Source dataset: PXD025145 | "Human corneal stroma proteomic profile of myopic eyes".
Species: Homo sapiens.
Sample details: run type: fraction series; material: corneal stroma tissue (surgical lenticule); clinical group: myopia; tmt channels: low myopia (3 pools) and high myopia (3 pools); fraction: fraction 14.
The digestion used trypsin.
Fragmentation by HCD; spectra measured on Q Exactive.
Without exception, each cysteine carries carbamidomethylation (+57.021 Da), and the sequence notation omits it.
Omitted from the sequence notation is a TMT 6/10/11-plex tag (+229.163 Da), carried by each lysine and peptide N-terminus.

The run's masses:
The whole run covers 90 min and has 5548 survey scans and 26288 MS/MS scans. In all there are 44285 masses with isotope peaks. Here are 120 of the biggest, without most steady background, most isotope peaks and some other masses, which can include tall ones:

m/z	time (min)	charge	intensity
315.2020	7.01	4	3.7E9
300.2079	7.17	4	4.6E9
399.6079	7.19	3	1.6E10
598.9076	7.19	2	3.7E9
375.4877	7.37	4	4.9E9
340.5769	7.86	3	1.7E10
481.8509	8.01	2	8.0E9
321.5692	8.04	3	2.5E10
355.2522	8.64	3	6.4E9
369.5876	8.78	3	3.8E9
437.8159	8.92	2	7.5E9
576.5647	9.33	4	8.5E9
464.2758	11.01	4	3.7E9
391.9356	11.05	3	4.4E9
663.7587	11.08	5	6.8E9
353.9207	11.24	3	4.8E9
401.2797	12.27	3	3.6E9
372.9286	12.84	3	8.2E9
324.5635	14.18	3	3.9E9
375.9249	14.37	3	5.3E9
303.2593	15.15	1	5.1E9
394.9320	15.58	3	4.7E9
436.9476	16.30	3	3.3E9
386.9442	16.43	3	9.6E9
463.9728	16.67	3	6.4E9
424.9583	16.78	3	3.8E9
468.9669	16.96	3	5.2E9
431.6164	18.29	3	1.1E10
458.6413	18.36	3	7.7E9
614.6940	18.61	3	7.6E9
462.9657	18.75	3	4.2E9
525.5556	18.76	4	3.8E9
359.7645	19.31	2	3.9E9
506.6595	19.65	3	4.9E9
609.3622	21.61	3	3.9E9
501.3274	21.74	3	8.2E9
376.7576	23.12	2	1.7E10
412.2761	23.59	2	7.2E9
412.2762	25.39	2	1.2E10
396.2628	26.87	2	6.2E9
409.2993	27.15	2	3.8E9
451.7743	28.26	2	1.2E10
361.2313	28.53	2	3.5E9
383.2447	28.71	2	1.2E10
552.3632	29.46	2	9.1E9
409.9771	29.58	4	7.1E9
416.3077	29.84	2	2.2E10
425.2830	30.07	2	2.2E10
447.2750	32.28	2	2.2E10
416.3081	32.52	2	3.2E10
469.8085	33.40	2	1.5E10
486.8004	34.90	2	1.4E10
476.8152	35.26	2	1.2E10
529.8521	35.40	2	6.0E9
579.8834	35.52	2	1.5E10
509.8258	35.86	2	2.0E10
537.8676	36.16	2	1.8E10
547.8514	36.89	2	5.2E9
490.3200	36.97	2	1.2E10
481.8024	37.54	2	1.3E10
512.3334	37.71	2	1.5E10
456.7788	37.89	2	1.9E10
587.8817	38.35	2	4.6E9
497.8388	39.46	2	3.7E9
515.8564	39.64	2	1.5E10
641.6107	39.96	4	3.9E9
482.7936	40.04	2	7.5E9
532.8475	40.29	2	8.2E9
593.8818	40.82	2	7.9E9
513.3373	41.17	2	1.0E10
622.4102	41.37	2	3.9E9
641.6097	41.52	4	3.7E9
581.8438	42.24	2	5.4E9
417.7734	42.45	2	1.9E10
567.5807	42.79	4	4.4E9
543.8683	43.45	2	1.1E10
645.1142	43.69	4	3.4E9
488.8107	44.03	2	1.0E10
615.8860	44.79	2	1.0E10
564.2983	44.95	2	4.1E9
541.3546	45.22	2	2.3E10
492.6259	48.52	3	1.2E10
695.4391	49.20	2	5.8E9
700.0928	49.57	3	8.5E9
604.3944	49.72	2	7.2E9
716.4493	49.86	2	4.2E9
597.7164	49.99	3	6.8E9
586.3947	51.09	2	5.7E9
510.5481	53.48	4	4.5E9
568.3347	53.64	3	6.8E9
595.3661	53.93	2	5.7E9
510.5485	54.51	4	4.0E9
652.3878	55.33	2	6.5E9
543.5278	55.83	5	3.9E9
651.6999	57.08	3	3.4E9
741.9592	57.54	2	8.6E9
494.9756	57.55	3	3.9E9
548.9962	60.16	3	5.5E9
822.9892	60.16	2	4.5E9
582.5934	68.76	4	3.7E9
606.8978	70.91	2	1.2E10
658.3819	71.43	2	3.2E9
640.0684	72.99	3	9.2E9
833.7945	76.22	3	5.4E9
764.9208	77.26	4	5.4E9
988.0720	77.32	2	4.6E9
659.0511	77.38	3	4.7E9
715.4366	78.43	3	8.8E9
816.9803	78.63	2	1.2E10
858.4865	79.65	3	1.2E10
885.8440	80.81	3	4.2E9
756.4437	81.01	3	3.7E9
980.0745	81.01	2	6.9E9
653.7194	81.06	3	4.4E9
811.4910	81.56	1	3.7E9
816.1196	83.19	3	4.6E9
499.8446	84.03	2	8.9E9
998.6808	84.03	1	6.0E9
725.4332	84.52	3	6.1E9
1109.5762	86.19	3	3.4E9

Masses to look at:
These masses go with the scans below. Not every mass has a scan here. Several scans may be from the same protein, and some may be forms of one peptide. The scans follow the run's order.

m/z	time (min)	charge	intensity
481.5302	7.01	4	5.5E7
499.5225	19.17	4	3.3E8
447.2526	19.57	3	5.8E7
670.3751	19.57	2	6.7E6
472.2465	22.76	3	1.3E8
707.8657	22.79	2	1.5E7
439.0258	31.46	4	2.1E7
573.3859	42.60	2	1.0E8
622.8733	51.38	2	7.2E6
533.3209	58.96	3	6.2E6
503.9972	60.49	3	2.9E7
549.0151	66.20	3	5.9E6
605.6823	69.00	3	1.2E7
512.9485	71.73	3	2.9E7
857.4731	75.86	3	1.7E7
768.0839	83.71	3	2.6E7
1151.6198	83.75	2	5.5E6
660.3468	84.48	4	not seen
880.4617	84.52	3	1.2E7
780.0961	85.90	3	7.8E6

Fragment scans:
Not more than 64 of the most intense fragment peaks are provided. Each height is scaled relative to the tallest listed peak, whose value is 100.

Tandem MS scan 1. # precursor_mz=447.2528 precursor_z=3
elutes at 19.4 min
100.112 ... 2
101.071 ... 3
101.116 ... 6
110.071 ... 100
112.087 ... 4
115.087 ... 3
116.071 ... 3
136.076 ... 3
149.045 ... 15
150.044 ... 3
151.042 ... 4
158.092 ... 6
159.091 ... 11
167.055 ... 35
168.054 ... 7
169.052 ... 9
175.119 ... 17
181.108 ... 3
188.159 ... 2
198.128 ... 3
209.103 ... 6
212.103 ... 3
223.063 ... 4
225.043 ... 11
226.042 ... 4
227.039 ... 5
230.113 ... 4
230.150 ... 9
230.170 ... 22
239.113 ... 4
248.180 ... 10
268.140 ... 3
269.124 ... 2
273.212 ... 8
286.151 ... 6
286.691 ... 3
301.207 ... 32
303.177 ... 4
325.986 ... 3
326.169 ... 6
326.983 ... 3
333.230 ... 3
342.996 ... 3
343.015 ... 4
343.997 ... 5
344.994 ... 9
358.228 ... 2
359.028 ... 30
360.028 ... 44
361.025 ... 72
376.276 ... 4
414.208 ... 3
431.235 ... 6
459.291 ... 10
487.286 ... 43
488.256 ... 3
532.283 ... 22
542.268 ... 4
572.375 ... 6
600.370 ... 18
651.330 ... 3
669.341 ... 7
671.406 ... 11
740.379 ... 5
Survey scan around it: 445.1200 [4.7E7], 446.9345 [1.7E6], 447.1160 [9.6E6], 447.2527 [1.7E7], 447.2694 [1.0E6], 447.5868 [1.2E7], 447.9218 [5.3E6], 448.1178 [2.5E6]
Candidate: AWIAHTQQR, 0.99
Protein: Reticulocalbin-3 (RCN3, Q96D15)
Fragment assignments:
175.12	y1
303.18	y2
431.24	y3
532.28	y4
669.34	y5
740.38	y6
301.21	b1
487.29	b2
600.37	b3
671.41	b4
158.09	y1-NH3
286.15	y2-NH3
414.21	y3-NH3
651.33	y5-H2O
326.17	y5-H2O++
273.21	a1
459.29	a2
572.38	a3
181.11	int. AH-CO
209.10	int. AH
212.10	int. TQ-H2O
230.11	int. TQ
239.11	int. HT
101.07	imm Q
110.07	imm H
112.09	imm R-NH3
159.09	imm W
230.17	whole tag

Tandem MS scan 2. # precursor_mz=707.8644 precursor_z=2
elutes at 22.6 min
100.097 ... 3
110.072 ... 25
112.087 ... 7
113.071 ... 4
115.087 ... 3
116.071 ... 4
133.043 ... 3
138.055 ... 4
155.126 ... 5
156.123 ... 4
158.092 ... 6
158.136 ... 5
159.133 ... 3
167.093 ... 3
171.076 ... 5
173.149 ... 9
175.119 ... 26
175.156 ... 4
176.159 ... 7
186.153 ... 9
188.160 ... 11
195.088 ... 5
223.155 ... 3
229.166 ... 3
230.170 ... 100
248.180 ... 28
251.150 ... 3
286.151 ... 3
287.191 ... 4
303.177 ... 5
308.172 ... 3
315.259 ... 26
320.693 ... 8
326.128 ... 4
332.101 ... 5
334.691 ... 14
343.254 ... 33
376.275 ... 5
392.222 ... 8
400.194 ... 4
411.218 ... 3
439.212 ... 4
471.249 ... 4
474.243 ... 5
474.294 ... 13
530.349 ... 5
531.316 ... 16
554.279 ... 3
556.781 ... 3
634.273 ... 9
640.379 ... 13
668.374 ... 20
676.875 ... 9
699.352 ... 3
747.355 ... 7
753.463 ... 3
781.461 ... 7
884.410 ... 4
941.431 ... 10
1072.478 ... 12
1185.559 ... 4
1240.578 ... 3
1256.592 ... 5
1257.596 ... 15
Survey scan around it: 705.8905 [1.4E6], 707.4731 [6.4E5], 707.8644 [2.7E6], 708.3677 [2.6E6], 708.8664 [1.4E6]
Candidate: LMGHLCGNQR, 0.99
Protein: Extracellular matrix protein 1 (ECM1, Q16610)
Fragment assignments:
175.12	y1
303.18	y2
474.24	y4
634.27	y5
747.36	y6
884.41	y7
941.43	y8
1072.48	y9
343.25	b1
474.29	b2
531.32	b3
668.37	b4
781.46	b5
471.25	b6++
556.78	b8++
158.09	y1-NH3
286.15	y2-NH3
400.19	y3-NH3
315.26	a1
640.38	a4
753.46	a5
699.35	p-NH3++
167.09	int. GH-CO
195.09	int. GH
223.16	int. HL-CO
251.15	int. HL
308.17	int. GHL
326.13	int. MGH
332.10	int. CGN
439.21	int. MGHL
110.07	imm H
112.09	imm R-NH3
133.04	imm C(cam)
230.17	whole tag

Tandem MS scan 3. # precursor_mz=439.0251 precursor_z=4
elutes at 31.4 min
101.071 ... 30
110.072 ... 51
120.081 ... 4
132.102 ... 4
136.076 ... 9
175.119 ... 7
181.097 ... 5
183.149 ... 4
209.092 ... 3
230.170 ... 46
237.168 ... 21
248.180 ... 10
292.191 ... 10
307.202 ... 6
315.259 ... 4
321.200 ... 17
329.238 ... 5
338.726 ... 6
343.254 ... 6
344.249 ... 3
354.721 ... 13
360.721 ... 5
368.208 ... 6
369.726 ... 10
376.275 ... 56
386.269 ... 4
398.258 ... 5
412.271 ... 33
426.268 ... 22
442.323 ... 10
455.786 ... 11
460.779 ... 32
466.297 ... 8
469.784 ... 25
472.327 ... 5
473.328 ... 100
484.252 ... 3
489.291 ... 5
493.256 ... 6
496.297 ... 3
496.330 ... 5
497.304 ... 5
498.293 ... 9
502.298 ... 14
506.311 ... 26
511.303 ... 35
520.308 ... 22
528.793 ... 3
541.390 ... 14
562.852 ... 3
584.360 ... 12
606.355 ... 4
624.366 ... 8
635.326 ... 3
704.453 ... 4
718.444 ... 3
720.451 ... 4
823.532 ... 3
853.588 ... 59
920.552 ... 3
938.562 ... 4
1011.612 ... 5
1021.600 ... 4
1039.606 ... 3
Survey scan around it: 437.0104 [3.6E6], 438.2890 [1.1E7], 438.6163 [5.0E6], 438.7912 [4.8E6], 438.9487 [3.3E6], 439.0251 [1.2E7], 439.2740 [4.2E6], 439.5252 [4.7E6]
Candidate: RPASPISTIQPK, 0.99
Protein: Complement component C8 gamma chain (C8G, P07360)
Fragment assignments:
376.28	y1
473.33	y2
237.17	y2++
386.27	b1
321.20	b4++
369.73	b5++
426.27	b6++
938.56	b7
469.78	b7++
1039.61	b8
520.31	b8++
584.36	y3-NH3
466.30	b2-NH3
624.37	b4-NH3
360.72	b5-H2O++
920.55	b7-H2O
460.78	b7-H2O++
1021.60	b8-H2O
511.30	b8-H2O++
1011.61	a8
101.07	imm Q
230.17	whole tag

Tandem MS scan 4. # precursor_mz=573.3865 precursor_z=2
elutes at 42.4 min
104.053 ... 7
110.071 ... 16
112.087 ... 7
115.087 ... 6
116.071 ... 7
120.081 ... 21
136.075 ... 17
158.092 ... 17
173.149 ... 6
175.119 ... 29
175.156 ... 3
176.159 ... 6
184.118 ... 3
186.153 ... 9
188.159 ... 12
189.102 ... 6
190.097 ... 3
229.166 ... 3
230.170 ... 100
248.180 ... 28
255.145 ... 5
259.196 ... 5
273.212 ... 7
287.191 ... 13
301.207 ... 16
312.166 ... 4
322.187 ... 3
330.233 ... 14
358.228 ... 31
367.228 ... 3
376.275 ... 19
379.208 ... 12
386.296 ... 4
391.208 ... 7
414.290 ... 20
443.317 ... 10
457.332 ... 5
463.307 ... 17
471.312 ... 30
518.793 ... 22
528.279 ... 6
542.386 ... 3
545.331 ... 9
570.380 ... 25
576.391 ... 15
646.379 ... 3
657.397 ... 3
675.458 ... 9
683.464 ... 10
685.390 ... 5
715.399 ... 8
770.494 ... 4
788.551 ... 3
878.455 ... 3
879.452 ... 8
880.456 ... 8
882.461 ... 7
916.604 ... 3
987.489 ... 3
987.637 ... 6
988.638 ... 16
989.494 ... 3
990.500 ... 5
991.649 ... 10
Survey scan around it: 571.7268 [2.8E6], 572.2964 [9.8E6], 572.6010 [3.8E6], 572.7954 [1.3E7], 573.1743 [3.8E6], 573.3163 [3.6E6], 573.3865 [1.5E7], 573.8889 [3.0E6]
Candidate: GAIVLSK, 0.99
Protein: Myocilin (MYOC, Q99972)
Fragment assignments:
376.28	y1
463.31	y2
576.39	y3
675.46	y4
287.19	b1
358.23	b2
471.31	b3
570.38	b4
683.46	b5
770.49	b6
259.20	a1
330.23	a2
443.32	a3
542.39	a4
230.17	whole tag

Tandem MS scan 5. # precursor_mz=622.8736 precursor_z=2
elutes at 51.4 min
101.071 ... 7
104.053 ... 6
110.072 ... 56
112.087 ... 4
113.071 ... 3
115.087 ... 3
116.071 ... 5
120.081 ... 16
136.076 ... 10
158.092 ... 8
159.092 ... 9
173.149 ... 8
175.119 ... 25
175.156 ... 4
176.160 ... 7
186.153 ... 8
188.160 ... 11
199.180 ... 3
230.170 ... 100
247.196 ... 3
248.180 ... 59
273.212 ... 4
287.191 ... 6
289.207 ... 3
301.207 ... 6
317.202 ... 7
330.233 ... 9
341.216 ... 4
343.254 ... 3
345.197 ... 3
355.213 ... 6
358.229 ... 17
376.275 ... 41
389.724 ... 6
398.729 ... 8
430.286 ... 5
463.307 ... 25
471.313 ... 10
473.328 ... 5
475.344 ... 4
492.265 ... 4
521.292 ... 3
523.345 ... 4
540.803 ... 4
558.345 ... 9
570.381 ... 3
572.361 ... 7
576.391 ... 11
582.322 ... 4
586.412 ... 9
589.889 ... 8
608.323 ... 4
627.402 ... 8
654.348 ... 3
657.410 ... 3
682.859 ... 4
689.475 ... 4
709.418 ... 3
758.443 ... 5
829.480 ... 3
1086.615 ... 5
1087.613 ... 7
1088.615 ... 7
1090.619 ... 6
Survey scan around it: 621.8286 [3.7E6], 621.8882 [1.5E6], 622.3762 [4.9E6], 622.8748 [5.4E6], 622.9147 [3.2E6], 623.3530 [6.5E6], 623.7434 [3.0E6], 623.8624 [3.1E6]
Candidate: GALVGMAQLR, 0.99
Protein: Podocan (PODN, Q7Z5L7)
Fragment assignments:
175.12	y1
287.19	b1
358.23	b2
471.31	b3
570.38	b4
627.40	b5
758.44	b6
829.48	b7
158.09	y1-NH3
330.23	a2
101.07	imm Q
104.05	imm M
112.09	imm R-NH3
230.17	whole tag

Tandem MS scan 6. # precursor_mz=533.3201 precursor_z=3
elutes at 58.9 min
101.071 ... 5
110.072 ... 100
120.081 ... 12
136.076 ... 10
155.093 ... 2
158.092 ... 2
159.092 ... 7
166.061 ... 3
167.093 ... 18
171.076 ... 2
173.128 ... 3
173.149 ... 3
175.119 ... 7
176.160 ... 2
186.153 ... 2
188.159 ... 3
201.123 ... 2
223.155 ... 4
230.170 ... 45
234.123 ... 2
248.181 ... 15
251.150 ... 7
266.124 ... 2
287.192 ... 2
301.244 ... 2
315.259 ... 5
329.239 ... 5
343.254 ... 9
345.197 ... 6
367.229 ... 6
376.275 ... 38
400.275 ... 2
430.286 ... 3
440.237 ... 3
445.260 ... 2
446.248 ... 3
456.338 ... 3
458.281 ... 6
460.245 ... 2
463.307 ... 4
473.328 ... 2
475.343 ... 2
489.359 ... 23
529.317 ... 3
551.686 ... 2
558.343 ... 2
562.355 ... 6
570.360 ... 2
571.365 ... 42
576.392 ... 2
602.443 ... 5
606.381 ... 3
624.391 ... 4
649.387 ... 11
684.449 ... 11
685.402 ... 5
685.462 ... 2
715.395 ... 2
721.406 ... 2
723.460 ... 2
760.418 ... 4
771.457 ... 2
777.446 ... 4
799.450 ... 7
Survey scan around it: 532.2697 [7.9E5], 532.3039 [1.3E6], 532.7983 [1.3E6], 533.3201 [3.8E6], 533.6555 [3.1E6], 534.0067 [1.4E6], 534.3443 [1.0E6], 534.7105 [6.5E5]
Candidate: LLDLHQSWK, 0.99
Protein: Geranylgeranyl transferase type-1 subunit beta (PGGT1B, P53609)
Fragment assignments:
376.28	y1
562.36	y2
649.39	y3
777.45	y4
343.25	b1
456.34	b2
571.37	b3
684.45	b4
760.42	y4-NH3
315.26	a1
223.16	int. LH-CO
251.15	int. LH
266.12	int. HQ
101.07	imm Q
110.07	imm H
159.09	imm W
230.17	whole tag

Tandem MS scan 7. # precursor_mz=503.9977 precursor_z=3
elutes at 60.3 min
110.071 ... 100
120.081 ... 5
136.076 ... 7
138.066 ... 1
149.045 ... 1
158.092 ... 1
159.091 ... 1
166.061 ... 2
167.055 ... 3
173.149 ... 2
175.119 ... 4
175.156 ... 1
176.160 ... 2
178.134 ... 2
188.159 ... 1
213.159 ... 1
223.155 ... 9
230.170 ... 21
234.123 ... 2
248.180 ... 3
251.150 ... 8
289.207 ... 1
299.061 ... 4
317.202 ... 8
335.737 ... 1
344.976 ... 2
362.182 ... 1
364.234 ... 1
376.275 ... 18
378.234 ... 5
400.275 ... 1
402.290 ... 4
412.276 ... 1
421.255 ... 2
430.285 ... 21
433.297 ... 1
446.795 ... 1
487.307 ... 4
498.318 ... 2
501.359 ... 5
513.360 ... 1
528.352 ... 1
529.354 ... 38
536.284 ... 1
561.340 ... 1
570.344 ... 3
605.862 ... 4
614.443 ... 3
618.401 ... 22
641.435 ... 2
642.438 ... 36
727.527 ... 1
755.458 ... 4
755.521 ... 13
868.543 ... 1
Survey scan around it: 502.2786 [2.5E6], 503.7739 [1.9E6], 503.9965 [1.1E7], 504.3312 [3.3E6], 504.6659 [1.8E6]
Candidate: SLVLLHLEK, 0.99
Protein: Podocan (PODN, Q7Z5L7)
Fragment assignments:
376.28	y1
618.40	y3
755.46	y4
378.23	y4++
868.54	y5
317.20	b1
430.29	b2
529.35	b3
642.44	b4
755.52	b5
446.80	b6++
487.31	y2-H2O
412.28	b2-H2O
289.21	a1
402.29	a2
501.36	a3
614.44	a4
727.53	a5
498.32	p-NH3+++
213.16	int. LV
223.16	int. LH-CO
251.15	int. LH
364.23	int. LLH
110.07	imm H
230.17	whole tag

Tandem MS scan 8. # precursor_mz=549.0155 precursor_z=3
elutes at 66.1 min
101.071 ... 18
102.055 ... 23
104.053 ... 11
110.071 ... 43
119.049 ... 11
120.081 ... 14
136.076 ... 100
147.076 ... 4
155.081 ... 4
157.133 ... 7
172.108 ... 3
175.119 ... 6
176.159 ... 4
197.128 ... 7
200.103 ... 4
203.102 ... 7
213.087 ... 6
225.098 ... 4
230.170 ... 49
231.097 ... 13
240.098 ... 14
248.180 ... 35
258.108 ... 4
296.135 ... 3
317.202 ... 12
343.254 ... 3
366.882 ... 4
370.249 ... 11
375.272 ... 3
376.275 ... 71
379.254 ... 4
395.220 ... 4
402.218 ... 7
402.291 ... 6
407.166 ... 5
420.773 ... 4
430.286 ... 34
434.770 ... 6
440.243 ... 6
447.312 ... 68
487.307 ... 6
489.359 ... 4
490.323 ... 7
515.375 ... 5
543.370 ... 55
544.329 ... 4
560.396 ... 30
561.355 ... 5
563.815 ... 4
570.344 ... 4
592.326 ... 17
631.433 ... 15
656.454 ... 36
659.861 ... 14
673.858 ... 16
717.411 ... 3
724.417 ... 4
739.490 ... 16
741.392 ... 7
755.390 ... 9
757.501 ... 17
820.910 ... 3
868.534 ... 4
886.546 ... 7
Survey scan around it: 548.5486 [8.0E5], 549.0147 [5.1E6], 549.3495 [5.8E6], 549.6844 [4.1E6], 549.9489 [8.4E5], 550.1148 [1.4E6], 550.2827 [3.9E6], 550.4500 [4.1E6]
Candidate: SILLTEQALAK, 0.99
Protein: Extracellular glycoprotein lacritin (LACRT, Q9GZZ8)
Fragment assignments:
376.28	y1
447.31	y2
560.40	y3
631.43	y4
317.20	b1
430.29	b2
543.37	b3
656.45	b4
757.50	b5
886.55	b6
739.49	b5-H2O
868.53	b6-H2O
402.29	a2
515.38	a3
172.11	int. QA-CO
200.10	int. QA
203.10	int. TE-CO
213.09	int. TE-H2O
231.10	int. TE
240.10	int. EQ-H2O
258.11	int. EQ
101.07	imm Q
102.06	imm E
230.17	whole tag

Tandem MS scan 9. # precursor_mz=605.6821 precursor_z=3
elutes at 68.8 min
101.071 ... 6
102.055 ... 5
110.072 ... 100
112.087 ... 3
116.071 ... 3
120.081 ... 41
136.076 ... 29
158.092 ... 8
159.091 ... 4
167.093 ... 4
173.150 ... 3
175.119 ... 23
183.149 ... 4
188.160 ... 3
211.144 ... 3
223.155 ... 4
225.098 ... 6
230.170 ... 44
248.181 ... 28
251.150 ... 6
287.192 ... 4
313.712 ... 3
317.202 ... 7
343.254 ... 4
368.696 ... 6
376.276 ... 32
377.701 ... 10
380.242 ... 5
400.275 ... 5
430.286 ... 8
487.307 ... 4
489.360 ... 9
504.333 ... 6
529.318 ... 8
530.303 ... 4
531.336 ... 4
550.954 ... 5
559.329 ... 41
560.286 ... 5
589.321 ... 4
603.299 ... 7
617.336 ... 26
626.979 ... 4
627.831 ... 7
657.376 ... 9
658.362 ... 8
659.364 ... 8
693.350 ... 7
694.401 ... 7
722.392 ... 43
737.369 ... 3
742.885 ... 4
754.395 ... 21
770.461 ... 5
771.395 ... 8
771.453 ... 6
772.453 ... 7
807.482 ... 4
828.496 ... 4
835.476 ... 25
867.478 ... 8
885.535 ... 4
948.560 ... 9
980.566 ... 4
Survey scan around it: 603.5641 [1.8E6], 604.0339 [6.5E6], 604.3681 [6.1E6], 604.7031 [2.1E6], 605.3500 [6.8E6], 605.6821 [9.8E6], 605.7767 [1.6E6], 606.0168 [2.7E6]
Candidate: SLEYLLLHSNQLR, 0.99
Protein: Podocan (PODN, Q7Z5L7)
Fragment assignments:
175.12	y1
530.30	y4
617.34	y5
754.40	y6
377.70	y6++
867.48	y7
980.57	y8
317.20	b1
430.29	b2
559.33	b3
722.39	b4
835.48	b5
948.56	b6
158.09	y1-NH3
737.37	y6-NH3
368.70	y6-H2O++
531.34	a3
694.40	a4
807.48	a5
223.16	int. LH-CO
225.10	int. HS
251.15	int. LH
101.07	imm Q
102.06	imm E
110.07	imm H
112.09	imm R-NH3
136.08	imm Y
230.17	whole tag

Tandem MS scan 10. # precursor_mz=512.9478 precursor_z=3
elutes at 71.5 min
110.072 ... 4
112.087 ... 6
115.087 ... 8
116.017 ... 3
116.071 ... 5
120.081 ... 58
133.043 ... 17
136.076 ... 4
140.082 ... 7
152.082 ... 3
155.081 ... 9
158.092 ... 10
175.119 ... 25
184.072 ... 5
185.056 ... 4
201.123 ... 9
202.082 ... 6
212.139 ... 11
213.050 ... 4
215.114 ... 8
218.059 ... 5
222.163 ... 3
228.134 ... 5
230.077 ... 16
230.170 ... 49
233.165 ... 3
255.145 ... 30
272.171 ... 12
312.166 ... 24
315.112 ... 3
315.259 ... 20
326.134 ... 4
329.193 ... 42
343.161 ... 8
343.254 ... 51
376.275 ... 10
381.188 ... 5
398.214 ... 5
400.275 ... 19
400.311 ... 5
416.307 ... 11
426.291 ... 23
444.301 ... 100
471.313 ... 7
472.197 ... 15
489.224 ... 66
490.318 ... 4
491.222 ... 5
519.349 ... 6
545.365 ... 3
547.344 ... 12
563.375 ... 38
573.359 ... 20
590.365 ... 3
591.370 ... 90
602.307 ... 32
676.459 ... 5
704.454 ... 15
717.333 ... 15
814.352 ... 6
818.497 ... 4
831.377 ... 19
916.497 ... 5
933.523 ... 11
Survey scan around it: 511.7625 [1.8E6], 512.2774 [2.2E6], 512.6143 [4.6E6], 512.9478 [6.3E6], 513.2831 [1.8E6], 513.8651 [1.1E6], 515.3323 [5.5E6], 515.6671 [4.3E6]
Candidate: LTFINDLCGPR selected as M+2, 0.99
Protein: Extracellular matrix protein 1 (ECM1, Q16610)
Fragment assignments:
175.12	y1
272.17	y2
329.19	y3
489.22	y4
602.31	y5
717.33	y6
831.38	y7
343.25	b1
444.30	b2
591.37	b3
704.45	b4
818.50	b5
933.52	b6
158.09	y1-NH3
255.15	y2-NH3
312.17	y3-NH3
472.20	y4-NH3
814.35	y7-NH3
426.29	b2-H2O
573.36	b3-H2O
916.50	b6-NH3
315.26	a1
416.31	a2
563.38	a3
676.46	a4
155.08	int. GP
202.08	int. ND-CO
218.06	int. CG
228.13	int. IN
230.08	int. ND
315.11	int. CGP
343.16	int. IND
112.09	imm R-NH3
120.08	imm F
133.04	imm C(cam)
230.17	whole tag

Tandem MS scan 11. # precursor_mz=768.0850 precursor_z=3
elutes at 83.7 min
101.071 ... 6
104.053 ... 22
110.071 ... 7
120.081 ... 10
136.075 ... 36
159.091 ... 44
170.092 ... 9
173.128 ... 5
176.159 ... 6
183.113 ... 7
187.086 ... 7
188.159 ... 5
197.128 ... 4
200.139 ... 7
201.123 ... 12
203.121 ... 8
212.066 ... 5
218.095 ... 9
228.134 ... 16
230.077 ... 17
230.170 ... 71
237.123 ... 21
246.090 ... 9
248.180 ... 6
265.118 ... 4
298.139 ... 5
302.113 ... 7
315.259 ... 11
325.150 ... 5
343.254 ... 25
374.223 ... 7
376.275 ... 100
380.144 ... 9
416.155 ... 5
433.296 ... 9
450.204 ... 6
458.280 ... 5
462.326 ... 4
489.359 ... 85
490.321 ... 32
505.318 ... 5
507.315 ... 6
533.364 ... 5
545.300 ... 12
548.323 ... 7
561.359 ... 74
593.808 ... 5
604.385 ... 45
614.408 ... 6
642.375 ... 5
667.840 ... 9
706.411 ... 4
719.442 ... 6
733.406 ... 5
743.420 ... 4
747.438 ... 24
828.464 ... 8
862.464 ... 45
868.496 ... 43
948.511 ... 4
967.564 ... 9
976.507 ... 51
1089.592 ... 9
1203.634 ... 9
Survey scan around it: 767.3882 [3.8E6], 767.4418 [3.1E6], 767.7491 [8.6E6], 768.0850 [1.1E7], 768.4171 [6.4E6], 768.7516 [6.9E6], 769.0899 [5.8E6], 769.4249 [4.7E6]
Candidate: LFAWDNLNMVTYDIK selected as M+1, 0.99
Protein: Myocilin (MYOC, Q99972)
Fragment assignments:
376.28	y1
489.36	y2
604.39	y3
868.50	y5
967.56	y6
343.25	b1
490.32	b2
561.36	b3
747.44	b4
862.46	b5
976.51	b6
1089.59	b7
1203.63	b8
315.26	a1
462.33	a2
533.36	a3
719.44	a4
948.51	a6
173.13	int. VT-CO
183.11	int. VT-H2O
200.14	int. NL-CO
201.12	int. VT
218.10	int. NM-CO
228.13	int. NL
230.08	int. DN
237.12	int. TY-CO
246.09	int. NM
265.12	int. TY
302.11	int. WD
380.14	int. TYD
416.16	int. WDN
104.05	imm M
120.08	imm F
136.08	imm Y
159.09	imm W
230.17	whole tag

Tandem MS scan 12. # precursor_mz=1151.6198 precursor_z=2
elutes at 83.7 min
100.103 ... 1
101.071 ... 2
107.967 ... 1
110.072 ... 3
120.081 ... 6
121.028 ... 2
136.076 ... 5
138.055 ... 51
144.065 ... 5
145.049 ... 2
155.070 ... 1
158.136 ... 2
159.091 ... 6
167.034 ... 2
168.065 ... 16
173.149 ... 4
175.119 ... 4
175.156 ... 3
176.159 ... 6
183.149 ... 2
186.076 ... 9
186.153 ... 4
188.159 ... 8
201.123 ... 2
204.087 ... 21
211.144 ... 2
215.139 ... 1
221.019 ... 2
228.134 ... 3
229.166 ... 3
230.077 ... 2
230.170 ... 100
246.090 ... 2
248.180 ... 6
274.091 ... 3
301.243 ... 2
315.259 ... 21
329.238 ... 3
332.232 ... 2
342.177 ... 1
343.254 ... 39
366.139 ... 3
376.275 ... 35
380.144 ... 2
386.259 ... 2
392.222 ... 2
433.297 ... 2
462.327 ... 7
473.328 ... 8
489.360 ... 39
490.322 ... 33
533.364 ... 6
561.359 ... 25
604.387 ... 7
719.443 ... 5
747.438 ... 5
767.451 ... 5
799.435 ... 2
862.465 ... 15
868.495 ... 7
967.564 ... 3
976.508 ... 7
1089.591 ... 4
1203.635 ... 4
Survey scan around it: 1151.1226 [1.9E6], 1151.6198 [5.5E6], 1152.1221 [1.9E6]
Candidate: LFAWDNLNMVTYDIK selected as M+1, 0.99
Protein: Myocilin (MYOC, Q99972)
Fragment assignments:
376.28	y1
489.36	y2
604.39	y3
767.45	y4
868.50	y5
967.56	y6
343.25	b1
490.32	b2
561.36	b3
747.44	b4
862.47	b5
976.51	b6
1089.59	b7
1203.64	b8
315.26	a1
462.33	a2
533.36	a3
719.44	a4
201.12	int. VT
228.13	int. NL
230.08	int. DN
246.09	int. NM
342.18	int. NLN
380.14	int. TYD
120.08	imm F
136.08	imm Y
159.09	imm W
230.17	whole tag

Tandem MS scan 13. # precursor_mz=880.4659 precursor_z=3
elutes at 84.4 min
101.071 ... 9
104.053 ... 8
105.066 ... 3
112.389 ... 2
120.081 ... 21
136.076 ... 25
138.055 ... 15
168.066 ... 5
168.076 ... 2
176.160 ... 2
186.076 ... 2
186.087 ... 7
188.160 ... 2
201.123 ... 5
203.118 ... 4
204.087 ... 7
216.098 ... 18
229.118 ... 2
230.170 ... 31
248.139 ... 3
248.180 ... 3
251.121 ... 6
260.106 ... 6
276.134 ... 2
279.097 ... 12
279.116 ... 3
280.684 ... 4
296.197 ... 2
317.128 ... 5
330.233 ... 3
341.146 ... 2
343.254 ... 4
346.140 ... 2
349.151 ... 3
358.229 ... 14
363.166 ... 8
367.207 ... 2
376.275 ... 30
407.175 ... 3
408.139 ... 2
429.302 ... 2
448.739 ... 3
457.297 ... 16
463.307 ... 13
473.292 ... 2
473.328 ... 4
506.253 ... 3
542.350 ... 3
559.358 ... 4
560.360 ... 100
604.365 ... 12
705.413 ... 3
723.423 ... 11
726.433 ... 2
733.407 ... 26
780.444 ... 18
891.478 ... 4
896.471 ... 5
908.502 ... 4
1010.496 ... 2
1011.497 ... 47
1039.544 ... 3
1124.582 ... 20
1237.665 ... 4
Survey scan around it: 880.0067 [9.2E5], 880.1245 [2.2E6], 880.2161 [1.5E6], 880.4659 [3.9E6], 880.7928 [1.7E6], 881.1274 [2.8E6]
Candidate: QVFEYDLISQFMQGYPSK selected as M+1, 0.90
Protein: Myocilin (MYOC, Q99972)
Fragment assignments:
376.28	y1
463.31	y2
560.36	y3
280.68	y3++
723.42	y4
780.44	y5
908.50	y6
1039.54	y7
358.23	b1
457.30	b2
604.37	b3
733.41	b4
896.47	b5
1011.50	b6
1124.58	b7
1237.67	b8
542.35	y3-H2O
705.41	y4-H2O
891.48	y6-NH3
330.23	a1
429.30	a2
186.09	int. QG
201.12	int. IS
216.10	int. SQ
229.12	int. DL
248.14	int. QF-CO
251.12	int. FM-CO
260.11	int. MQ
276.13	int. QF
279.10	int. YD
279.12	int. FM
317.13	int. MQG
349.15	int. QGY
363.17	int. SQF
407.18	int. QFM
408.14	int. EYD
101.07	imm Q
104.05	imm M
120.08	imm F
136.08	imm Y
230.17	whole tag

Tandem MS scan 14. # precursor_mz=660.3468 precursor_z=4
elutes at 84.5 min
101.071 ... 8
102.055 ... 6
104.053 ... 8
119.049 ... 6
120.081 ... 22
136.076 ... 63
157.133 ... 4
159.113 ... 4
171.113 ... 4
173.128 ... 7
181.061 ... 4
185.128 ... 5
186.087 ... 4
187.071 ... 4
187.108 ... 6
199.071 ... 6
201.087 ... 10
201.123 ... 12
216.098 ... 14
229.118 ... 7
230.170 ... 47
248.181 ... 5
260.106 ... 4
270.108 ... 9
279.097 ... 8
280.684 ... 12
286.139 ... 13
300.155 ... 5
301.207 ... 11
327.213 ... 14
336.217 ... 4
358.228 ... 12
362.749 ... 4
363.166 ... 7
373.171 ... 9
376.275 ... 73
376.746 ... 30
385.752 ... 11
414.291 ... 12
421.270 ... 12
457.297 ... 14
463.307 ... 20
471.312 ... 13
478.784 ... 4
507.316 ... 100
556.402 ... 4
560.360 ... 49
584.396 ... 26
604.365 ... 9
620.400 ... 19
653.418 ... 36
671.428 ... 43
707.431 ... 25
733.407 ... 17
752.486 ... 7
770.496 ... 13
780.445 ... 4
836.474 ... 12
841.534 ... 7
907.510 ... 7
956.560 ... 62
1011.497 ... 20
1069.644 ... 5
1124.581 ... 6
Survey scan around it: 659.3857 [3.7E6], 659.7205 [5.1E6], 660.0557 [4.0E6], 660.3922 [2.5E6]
Candidate: QVFEYDLISQFMQGYPSK, 0.99
Protein: Myocilin (MYOC, Q99972)
Fragment assignments:
376.28	y1
463.31	y2
560.36	y3
280.68	y3++
780.45	y5
358.23	b1
457.30	b2
604.37	b3
733.41	b4
1011.50	b6
1124.58	b7
363.17	int. SQF
101.07	imm Q
102.06	imm E
104.05	imm M
120.08	imm F
136.08	imm Y
230.17	whole tag

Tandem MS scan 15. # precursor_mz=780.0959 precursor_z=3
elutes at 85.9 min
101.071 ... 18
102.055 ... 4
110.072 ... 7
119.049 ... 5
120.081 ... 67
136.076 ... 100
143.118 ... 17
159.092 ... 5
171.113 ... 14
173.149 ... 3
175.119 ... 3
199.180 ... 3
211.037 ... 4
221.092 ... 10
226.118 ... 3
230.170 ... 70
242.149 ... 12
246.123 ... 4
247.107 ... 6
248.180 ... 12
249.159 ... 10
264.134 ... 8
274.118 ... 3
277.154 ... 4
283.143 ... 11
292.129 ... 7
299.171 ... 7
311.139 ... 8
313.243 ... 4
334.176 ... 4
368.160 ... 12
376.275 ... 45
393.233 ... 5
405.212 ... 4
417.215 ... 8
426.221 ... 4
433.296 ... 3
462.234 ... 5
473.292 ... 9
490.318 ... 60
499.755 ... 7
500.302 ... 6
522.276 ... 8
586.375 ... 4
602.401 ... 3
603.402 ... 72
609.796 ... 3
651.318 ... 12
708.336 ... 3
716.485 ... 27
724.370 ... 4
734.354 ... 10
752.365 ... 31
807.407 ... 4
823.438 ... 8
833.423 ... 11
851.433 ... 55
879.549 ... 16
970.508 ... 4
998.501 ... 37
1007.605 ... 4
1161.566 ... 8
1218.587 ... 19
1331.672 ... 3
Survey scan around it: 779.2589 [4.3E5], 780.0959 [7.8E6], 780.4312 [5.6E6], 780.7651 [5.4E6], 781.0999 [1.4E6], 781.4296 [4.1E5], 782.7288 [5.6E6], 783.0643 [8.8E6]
Candidate: YEETVFYGLQYILNK, 0.99
Protein: Nicotinamide phosphoribosyltransferase (NAMPT, P43490)
Fragment assignments:
376.28	y1
490.32	y2
603.40	y3
716.49	y4
879.55	y5
1007.61	y6
393.23	b1
522.28	b2
651.32	b3
752.37	b4
851.43	b5
998.50	b6
1161.57	b7
1218.59	b8
1331.67	b9
473.29	y2-NH3
586.38	y3-NH3
734.35	b4-H2O
833.42	b5-H2O
724.37	a4
823.44	a5
970.51	a6
143.12	int. GL-CO
171.11	int. GL
221.09	int. YG
242.15	int. LQ
249.16	int. YI-CO
264.13	int. QY-CO
277.15	int. YI
283.14	int. FY-CO
292.13	int. QY
299.17	int. GLQ
311.14	int. FY
334.18	int. YGL
368.16	int. FYG
405.21	int. LQY
462.23	int. YGLQ
101.07	imm Q
102.06	imm E
120.08	imm F
136.08	imm Y
230.17	whole tag

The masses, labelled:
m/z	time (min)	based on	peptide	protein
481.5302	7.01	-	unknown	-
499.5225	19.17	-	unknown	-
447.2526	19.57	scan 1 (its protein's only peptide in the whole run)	AWIAHTQQR	RCN3 (rests on one peptide)
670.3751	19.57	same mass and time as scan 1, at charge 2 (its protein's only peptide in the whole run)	AWIAHTQQR	RCN3 (rests on one peptide)
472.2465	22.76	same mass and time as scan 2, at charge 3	LMGHLCGNQR	ECM1
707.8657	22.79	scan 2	LMGHLCGNQR	ECM1
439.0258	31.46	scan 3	RPASPISTIQPK	C8G
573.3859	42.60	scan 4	GAIVLSK	MYOC
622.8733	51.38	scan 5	GALVGMAQLR	PODN
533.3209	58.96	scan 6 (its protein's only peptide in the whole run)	LLDLHQSWK	PGGT1B (rests on one peptide)
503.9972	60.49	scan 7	SLVLLHLEK	PODN
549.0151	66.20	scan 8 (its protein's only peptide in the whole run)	SILLTEQALAK	LACRT (rests on one peptide)
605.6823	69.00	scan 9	SLEYLLLHSNQLR	PODN
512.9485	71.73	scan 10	LTFINDLCGPR selected as M+2	ECM1
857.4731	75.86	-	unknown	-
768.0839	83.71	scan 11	LFAWDNLNMVTYDIK selected as M+1	MYOC
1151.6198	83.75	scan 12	LFAWDNLNMVTYDIK selected as M+1	MYOC
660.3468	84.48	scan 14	QVFEYDLISQFMQGYPSK	MYOC
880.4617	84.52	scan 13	QVFEYDLISQFMQGYPSK selected as M+1	MYOC
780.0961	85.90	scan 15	YEETVFYGLQYILNK	NAMPT

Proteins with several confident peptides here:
- Scans 2 and 10: 2 peptides of Extracellular matrix protein 1 (ECM1, Q16610). These scans cover residues 421-430 and 466-476 of its 540 residues.
- Scans 4, 11, 12, 13 and 14: 3 peptides of Myocilin (MYOC, Q99972). These scans cover residues 297-314, 399-405 and 486-500 of its 504 residues.
- Scans 5, 7 and 9: 3 peptides of Podocan (PODN, Q7Z5L7). These scans cover residues 310-318, 334-346 and 469-478 of its 613 residues.